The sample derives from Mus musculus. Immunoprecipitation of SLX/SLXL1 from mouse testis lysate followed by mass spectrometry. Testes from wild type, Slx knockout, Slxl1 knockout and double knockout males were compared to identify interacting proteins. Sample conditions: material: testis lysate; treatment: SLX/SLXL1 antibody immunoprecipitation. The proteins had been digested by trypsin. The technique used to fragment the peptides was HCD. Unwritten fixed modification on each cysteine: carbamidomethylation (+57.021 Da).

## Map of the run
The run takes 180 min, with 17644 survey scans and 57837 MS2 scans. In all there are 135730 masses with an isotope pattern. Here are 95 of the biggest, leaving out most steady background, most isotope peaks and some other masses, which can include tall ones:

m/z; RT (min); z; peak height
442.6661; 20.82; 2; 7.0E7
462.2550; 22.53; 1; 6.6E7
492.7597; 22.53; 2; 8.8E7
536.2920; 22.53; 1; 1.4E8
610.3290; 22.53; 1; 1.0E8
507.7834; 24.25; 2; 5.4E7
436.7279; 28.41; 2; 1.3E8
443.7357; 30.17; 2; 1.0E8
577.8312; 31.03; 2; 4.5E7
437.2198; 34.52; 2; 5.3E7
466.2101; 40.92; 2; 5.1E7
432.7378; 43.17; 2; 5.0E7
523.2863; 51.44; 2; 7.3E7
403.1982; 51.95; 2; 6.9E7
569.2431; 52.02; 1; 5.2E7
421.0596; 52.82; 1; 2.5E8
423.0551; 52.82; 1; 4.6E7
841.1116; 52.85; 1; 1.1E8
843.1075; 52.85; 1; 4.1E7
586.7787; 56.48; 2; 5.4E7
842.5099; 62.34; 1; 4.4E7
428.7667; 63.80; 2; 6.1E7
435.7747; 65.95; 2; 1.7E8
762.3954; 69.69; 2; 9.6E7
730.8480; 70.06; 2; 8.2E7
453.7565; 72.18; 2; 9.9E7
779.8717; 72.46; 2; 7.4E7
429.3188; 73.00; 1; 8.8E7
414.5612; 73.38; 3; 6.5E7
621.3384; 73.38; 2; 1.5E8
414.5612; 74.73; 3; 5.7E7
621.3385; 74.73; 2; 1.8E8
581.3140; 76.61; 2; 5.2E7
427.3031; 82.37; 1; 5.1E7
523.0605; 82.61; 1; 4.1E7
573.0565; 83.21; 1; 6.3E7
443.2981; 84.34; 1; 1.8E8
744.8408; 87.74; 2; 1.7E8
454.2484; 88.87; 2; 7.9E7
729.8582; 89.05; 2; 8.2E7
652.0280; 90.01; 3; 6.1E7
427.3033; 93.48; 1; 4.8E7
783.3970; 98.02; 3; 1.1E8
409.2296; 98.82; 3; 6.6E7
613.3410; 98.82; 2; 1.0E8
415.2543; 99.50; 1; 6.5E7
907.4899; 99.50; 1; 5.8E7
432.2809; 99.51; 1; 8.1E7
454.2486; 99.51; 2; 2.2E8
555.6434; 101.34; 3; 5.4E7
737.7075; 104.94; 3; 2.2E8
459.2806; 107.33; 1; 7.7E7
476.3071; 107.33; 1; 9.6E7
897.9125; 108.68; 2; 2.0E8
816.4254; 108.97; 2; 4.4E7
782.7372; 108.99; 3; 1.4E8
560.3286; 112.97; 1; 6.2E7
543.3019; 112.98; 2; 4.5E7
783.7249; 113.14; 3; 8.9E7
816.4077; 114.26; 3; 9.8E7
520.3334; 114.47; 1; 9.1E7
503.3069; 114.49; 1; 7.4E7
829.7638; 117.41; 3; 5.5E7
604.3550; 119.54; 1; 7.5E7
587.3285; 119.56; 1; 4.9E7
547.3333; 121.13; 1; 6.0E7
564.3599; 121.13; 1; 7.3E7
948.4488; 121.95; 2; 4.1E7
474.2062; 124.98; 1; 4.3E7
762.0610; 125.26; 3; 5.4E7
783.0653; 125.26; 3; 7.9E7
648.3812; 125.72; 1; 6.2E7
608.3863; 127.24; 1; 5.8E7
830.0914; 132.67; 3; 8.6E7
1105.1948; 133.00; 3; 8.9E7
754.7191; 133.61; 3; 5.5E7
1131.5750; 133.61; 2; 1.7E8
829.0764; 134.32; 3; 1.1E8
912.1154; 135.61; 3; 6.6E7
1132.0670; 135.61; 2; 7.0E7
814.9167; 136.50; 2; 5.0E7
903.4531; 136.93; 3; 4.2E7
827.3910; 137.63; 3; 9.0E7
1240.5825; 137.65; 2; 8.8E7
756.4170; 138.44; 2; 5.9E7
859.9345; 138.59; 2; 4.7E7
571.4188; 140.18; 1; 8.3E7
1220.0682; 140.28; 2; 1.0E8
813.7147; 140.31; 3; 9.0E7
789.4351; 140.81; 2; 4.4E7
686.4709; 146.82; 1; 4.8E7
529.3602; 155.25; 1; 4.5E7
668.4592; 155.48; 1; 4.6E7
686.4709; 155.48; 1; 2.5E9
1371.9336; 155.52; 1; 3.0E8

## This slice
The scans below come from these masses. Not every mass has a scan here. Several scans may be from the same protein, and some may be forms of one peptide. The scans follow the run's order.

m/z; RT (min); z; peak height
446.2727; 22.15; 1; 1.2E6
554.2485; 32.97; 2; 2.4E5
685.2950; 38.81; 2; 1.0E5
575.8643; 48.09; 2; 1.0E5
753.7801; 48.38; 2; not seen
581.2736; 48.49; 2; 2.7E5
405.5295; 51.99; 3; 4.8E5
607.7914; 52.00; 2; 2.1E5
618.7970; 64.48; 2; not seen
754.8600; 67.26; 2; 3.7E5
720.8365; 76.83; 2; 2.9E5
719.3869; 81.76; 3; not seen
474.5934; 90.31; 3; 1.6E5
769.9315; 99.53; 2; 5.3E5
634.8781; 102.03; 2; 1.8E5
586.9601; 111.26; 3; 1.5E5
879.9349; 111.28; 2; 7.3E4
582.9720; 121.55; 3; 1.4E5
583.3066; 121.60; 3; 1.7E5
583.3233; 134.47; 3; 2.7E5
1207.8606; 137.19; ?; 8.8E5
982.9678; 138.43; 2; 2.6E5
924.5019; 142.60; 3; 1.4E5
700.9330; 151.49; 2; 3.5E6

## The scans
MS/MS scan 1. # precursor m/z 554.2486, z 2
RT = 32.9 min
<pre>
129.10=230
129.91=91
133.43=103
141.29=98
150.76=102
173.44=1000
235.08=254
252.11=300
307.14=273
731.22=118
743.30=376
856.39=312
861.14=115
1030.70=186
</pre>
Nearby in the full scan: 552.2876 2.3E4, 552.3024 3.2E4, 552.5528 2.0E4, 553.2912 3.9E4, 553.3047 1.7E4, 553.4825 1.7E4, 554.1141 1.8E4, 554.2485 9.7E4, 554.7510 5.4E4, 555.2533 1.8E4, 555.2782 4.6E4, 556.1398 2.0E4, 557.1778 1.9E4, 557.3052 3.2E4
Interpreted peaks: 129.10 = y1-H2O | 235.08 = b2-NH3 | 252.11 = b2 | 307.14 = y2 | 743.30 = y6 | 856.39 = y7
Putative IDs:
- NHLGSYECK	90%

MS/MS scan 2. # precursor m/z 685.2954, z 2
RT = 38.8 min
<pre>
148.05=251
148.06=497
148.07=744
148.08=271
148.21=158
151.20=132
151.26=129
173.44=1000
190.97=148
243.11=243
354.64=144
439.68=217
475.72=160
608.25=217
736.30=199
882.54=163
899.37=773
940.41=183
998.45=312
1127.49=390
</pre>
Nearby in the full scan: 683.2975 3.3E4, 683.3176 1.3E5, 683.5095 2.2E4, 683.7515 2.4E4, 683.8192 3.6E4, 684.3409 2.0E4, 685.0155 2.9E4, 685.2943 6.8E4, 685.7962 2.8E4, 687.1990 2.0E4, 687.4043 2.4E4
Interpreted peaks: 243.11 = b2 | 608.25 = y5 | 736.30 = y6 | 899.37 = y7 | 998.45 = y8 | 1127.49 = y9
Putative IDs:
- NQEVYQSEGCR	99%

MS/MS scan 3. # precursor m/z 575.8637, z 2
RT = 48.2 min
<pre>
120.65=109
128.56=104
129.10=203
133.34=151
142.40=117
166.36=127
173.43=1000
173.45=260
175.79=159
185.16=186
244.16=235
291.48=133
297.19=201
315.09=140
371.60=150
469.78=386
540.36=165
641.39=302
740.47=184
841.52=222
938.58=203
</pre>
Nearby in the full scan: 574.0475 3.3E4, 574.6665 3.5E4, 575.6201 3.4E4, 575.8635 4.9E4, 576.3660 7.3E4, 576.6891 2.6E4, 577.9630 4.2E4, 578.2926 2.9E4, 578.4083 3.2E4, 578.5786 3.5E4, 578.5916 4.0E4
Interpreted peaks: 129.10 = y1-H2O | 185.16 = a2 | 244.16 = y2 | 297.19 = int. PAK | 469.78 = y9 2+ | 540.36 = y5 | 641.39 = y6 | 740.47 = y7 | 841.52 = y8 | 938.58 = y9
Putative IDs:
- VIPTVTPAKPK	99%

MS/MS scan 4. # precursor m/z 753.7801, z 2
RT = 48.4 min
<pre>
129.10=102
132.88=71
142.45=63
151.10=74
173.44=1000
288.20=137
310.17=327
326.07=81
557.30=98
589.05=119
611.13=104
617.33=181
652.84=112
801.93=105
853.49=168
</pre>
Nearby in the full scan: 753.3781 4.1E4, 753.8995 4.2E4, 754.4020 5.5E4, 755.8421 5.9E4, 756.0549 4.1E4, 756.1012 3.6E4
Interpreted peaks: no ion series assigned
Putative IDs: unknown

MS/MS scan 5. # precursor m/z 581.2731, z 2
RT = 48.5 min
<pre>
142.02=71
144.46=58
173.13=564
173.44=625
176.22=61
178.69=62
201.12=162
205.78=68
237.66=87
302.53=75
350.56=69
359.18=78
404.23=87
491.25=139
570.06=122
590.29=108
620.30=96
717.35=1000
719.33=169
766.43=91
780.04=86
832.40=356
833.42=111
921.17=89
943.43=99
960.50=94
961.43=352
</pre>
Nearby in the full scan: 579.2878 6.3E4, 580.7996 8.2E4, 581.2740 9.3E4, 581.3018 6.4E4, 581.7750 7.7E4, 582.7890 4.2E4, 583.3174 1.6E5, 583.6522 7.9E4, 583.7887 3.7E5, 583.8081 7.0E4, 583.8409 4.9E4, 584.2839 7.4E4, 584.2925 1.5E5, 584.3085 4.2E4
Interpreted peaks: 173.13 = a2 | 201.12 = b2 | 359.18 = y7 2+ | 404.23 = y4 | 491.25 = y5 | 620.30 = y6 | 717.35 = y7 | 943.43 = y9-H2O | 961.43 = y9
Putative IDs:
- SLEDPESAGTR	99%

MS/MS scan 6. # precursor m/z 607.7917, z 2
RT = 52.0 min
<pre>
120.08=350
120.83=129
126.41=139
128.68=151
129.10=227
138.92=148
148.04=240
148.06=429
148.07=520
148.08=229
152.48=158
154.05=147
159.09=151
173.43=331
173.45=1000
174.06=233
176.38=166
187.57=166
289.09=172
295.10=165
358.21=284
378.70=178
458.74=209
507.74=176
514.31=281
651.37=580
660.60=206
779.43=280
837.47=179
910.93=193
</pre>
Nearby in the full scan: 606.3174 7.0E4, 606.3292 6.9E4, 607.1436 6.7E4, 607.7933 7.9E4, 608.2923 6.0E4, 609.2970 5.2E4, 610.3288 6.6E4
Interpreted peaks: 120.08 = imm F | 129.10 = y1-H2O | 174.06 = b1 | 289.09 = b2 | 358.21 = y4 | 514.31 = y5 | 651.37 = y6 | 779.43 = y7
Putative IDs:
- [Acetyl]-MDFQHRPGGK	99%

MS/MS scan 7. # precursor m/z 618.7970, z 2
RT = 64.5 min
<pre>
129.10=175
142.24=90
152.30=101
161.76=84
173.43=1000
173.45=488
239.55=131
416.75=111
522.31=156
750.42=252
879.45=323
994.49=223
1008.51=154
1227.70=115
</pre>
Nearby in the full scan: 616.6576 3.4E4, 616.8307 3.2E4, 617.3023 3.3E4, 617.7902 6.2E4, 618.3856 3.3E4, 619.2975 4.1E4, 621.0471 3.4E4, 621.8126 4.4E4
Interpreted peaks: 522.31 = y4 | 750.42 = y6 | 879.45 = y7 | 1008.51 = y8
Putative IDs:
- NNEEEVYLAR	90%

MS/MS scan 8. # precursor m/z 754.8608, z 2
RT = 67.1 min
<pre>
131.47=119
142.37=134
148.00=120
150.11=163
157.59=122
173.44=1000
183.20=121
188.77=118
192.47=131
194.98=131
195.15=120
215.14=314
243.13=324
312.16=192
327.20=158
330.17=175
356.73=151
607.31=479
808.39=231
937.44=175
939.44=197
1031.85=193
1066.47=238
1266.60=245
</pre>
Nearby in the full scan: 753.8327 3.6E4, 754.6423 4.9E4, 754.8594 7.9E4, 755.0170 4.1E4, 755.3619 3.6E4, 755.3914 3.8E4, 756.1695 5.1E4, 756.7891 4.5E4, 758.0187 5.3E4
Interpreted peaks: 215.14 = a2 | 243.13 = b2 | 312.16 = b3-H2O | 330.17 = b3 | 607.31 = y5 | 808.39 = y7 | 937.44 = y8 | 1066.47 = y9 | 1266.60 = y11
Putative IDs:
- LESLEESNPEYAK	99%

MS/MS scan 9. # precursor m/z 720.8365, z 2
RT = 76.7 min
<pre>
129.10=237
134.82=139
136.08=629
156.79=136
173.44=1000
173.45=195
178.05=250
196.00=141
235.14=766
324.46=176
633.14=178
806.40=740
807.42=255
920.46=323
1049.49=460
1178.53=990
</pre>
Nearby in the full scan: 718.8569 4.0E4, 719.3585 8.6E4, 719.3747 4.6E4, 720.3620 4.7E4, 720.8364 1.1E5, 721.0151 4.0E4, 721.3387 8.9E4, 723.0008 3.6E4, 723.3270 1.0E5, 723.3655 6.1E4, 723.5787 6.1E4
Interpreted peaks: 136.08 = imm Y | 235.14 = a2 | 806.40 = y6 | 920.46 = y7 | 1049.49 = y8 | 1178.53 = y9
Putative IDs:
- YVEENPLYEER	90%

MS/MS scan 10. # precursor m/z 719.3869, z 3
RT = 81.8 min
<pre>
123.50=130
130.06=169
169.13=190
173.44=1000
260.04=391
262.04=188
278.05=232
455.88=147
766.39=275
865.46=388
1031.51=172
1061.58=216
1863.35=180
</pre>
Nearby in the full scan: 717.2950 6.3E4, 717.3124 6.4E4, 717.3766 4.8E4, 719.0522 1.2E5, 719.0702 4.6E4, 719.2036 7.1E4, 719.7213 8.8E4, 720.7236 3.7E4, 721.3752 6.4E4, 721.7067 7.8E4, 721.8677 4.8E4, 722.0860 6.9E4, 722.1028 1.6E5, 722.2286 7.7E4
Interpreted peaks: 766.39 = y7 | 865.46 = y8 | 1061.58 = y10
Putative IDs:
- TVIAHTSPWTPVVTTSTQTK picked at isotope +1	60%

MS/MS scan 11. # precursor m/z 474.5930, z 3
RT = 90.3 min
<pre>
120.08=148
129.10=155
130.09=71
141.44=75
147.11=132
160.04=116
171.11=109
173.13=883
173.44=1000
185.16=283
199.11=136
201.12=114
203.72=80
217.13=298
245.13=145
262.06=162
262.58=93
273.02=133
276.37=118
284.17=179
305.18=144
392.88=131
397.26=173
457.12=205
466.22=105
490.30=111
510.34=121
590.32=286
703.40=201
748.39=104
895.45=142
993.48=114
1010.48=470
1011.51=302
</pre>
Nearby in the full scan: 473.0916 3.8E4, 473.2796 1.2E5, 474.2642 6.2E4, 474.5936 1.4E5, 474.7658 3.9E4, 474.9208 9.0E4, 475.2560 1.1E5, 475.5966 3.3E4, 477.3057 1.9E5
Interpreted peaks: 129.10 = y1-H2O | 130.09 = y1-NH3 | 147.11 = y1 | 284.17 = y2 | 397.26 = y3 | 510.34 = y4 | 993.48 = y9-H2O | 1011.51 = y9
Putative IDs:
- IPTVGEADELLHK	90%

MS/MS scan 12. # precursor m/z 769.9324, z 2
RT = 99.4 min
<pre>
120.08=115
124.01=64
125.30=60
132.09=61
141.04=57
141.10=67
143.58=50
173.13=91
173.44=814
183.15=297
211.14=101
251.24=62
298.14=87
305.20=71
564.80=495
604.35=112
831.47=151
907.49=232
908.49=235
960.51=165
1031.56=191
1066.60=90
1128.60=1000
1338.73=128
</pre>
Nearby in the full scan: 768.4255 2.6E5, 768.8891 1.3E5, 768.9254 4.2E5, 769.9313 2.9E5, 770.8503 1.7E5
Interpreted peaks: 173.13 = a2 | 183.15 = int. PI-CO | 211.14 = int. PI | 564.80 = y10 2+ | 831.47 = y7 | 960.51 = y8 | 1031.56 = y9 | 1128.60 = y10 | 1338.73 = y12
Putative IDs:
- TVPIPAENLQISTR	90%

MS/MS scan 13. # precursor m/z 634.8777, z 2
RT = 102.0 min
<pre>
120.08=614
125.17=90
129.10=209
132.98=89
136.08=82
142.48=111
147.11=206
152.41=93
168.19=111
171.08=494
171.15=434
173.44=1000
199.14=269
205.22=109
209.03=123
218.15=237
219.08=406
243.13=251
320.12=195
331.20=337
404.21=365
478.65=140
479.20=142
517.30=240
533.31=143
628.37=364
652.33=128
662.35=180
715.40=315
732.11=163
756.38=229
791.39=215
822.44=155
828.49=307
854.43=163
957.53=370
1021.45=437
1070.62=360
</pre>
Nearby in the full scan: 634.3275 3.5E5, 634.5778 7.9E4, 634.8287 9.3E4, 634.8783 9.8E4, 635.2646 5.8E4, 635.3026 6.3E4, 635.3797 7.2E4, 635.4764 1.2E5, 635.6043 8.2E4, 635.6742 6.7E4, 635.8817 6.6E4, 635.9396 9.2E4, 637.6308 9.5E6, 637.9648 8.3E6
Interpreted peaks: 129.10 = y1-H2O | 147.11 = y1 | 171.15 = a2 | 199.14 = b2 | 331.20 = y3 | 628.37 = y6 | 715.40 = y7 | 828.49 = y8 | 957.53 = y9 | 1070.62 = y10
Putative IDs:
- VVIELSPSLPSK	99%

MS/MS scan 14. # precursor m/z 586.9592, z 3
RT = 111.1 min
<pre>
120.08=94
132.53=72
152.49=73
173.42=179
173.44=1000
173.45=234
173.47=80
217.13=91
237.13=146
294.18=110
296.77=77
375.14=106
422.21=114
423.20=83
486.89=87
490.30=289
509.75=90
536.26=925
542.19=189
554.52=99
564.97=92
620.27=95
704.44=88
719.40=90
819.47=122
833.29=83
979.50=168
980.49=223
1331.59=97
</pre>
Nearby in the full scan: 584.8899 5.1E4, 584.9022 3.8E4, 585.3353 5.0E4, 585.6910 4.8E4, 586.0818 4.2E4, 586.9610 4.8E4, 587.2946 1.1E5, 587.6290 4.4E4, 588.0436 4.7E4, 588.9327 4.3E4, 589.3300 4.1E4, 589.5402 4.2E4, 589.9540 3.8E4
Interpreted peaks: 120.08 = imm F | 237.13 = b2 | 294.18 = y2 | 422.21 = b4 | 490.30 = y4 | 536.26 = b5 | 704.44 = y6 | 819.47 = y7 | 979.50 = y8
Putative IDs:
- HVNANPFCDLTPVFK	99%

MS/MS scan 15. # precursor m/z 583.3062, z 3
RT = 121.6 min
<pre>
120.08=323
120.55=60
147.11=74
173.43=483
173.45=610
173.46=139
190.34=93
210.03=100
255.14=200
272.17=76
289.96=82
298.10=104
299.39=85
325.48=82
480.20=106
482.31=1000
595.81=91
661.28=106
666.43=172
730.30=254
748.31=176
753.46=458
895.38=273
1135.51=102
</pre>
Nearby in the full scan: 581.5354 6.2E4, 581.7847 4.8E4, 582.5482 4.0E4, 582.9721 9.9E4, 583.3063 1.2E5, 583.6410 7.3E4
Interpreted peaks: 120.08 = imm F | 255.14 = y2-NH3 | 272.17 = y2 | 298.10 = b2 | 480.20 = b4-H2O | 482.31 = y4 | 661.28 = b5 | 666.43 = y6 | 730.30 = b6-H2O | 748.31 = b6 | 753.46 = y7 | 895.38 = b7
Putative IDs:
- HCTVYSFVSAIPLPR picked at isotope +1	99%

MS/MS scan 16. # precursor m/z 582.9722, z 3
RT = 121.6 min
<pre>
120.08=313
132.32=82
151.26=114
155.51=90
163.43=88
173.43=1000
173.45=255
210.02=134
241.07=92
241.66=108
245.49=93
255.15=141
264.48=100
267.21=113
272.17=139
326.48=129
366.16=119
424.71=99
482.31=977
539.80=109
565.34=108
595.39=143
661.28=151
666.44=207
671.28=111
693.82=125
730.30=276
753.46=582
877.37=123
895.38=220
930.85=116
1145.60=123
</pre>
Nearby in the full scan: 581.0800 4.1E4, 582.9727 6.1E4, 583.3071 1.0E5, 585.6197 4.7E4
Interpreted peaks: 120.08 = imm F | 241.66 = y4 2+ | 255.15 = y2-NH3 | 272.17 = y2 | 482.31 = y4 | 595.39 = y5 | 661.28 = b5 | 666.44 = y6 | 730.30 = b6-H2O | 753.46 = y7 | 877.37 = b7-H2O | 895.38 = b7
Putative IDs:
- HCTVYSFVSAIPLPR	99%

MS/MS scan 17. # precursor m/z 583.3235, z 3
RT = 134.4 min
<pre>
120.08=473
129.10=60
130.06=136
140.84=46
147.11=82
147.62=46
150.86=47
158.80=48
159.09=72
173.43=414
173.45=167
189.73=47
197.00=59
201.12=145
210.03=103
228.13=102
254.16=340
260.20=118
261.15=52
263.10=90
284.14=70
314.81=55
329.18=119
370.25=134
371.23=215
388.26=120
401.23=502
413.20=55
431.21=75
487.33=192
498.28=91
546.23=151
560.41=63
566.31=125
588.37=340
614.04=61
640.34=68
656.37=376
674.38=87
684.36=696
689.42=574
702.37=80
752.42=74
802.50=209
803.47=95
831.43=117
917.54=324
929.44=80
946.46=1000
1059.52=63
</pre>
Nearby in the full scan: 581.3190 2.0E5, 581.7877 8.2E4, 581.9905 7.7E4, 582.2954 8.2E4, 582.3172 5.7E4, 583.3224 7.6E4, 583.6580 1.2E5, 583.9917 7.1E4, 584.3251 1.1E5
Interpreted peaks: 120.08 = imm F | 129.10 = y1-H2O | 147.11 = y1 | 159.09 = imm W | 201.12 = int. TV | 228.13 = int. VQ | 254.16 = b2 | 260.20 = y2 | 263.10 = int. FD | 284.14 = int. PW | 329.18 = int. TVQ | 370.25 = y3-H2O | 371.23 = y3-NH3 | 388.26 = y3 | 401.23 = b3 | 431.21 = int. FPW | 487.33 = y4 | 498.28 = b4 | 546.23 = int. PWFD | 588.37 = y5 | 656.37 = a5 | 684.36 = b5 | 689.42 = y6 | 802.50 = y7 | 831.43 = b6 | 917.54 = y8 | 929.44 = b7-NH3 | 946.46 = b7
Putative IDs:
- RPFPWFDLTTVQLK	99%

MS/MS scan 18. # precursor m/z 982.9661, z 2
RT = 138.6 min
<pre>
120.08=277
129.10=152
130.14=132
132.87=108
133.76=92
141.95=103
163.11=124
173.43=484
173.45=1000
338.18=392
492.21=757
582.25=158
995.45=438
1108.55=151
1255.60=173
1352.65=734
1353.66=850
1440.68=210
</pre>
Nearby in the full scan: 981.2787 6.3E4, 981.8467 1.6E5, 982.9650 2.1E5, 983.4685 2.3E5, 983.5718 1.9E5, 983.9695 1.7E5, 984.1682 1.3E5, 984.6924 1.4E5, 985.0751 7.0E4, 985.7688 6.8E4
Interpreted peaks: 120.08 = imm F | 338.18 = y2 | 582.25 = y4 | 995.45 = y8 | 1255.60 = y10 | 1352.65 = y11
Putative IDs:
- EEGPLSPFLGQLDEDYR	90%

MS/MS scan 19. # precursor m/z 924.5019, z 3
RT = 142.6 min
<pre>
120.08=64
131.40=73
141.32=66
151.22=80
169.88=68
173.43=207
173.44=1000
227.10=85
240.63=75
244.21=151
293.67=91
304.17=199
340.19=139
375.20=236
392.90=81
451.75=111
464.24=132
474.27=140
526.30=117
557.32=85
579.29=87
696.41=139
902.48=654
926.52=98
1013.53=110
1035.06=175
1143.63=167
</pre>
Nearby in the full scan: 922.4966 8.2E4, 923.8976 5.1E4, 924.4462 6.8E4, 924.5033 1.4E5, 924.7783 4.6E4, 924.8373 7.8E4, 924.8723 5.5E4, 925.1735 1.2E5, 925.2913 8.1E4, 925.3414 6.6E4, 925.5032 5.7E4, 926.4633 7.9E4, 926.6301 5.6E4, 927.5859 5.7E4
Interpreted peaks: 120.08 = imm F | 227.10 = int. PE | 304.17 = b3 | 340.19 = int. PEL | 375.20 = b4 | 451.75 = y8 2+ | 464.24 = y4 | 474.27 = b5 | 526.30 = int. PPFLA | 902.48 = y8 | 1035.06 = y19 2+ | 1143.63 = y10
Putative IDs:
- GFVAVTQPPFLAVATELQPELVTSEK	90%

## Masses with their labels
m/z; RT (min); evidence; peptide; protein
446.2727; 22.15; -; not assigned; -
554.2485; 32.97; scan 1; NHLGSYECK; Sf3a2
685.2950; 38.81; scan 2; NQEVYQSEGCR; Znf318
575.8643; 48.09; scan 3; VIPTVTPAKPK; Znf318
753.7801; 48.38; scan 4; not assigned; -
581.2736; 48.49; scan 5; SLEDPESAGTR; Znf318
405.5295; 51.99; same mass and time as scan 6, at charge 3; [Acetyl]-MDFQHRPGGK; Sf3a2
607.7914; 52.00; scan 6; [Acetyl]-MDFQHRPGGK; Sf3a2
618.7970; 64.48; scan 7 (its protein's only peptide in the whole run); NNEEEVYLAR; Nek1 (rests on one peptide)
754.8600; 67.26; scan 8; LESLEESNPEYAK; Znf318
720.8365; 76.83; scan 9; YVEENPLYEER; Znf318
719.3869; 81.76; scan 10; TVIAHTSPWTPVVTTSTQTK picked at isotope +1 (uncertain); Znf318, if the peptide is right
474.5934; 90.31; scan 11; IPTVGEADELLHK; Adam32
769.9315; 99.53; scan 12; TVPIPAENLQISTR; Noxred1
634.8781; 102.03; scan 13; VVIELSPSLPSK; Znf318
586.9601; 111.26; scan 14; HVNANPFCDLTPVFK; Nup50l
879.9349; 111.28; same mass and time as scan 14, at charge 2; HVNANPFCDLTPVFK; Nup50l
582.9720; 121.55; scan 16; HCTVYSFVSAIPLPR; Noxred1
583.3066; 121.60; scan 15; HCTVYSFVSAIPLPR picked at isotope +1; Noxred1
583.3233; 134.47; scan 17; RPFPWFDLTTVQLK; Noxred1
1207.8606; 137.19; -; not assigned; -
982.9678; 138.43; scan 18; EEGPLSPFLGQLDEDYR; Znf318
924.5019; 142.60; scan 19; GFVAVTQPPFLAVATELQPELVTSEK; Nup50l
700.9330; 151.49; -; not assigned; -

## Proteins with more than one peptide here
- Scans 1 and 6: 2 peptides of Splicing factor 3A subunit 2 (Sf3a2, Q62203). These scans cover residues 1-10 and 49-57 of its 475 residues.
- Scans 2, 3, 5, 8, 9, 13 and 18: 7 peptides of Zinc finger protein 318 (Znf318, Q99PP2). These scans cover residues 241-257, 584-594, 608-620, 860-870, 1189-1199, 1788-1798 and 1873-1884 of its 2237 residues. Scan 10 may belong here too.
- Scans 12, 15, 16 and 17: 3 peptides of NADP-dependent oxidoreductase domain-containing protein 1 (Noxred1, Q9D3S5). These scans cover residues 100-113, 165-179 and 304-317 of its 366 residues.
- Scans 14 and 19: 2 peptides of Nuclear pore complex protein Nup50 (Nup50l, Q3V2K7). These scans cover residues 162-176 and 204-229 of its 440 residues.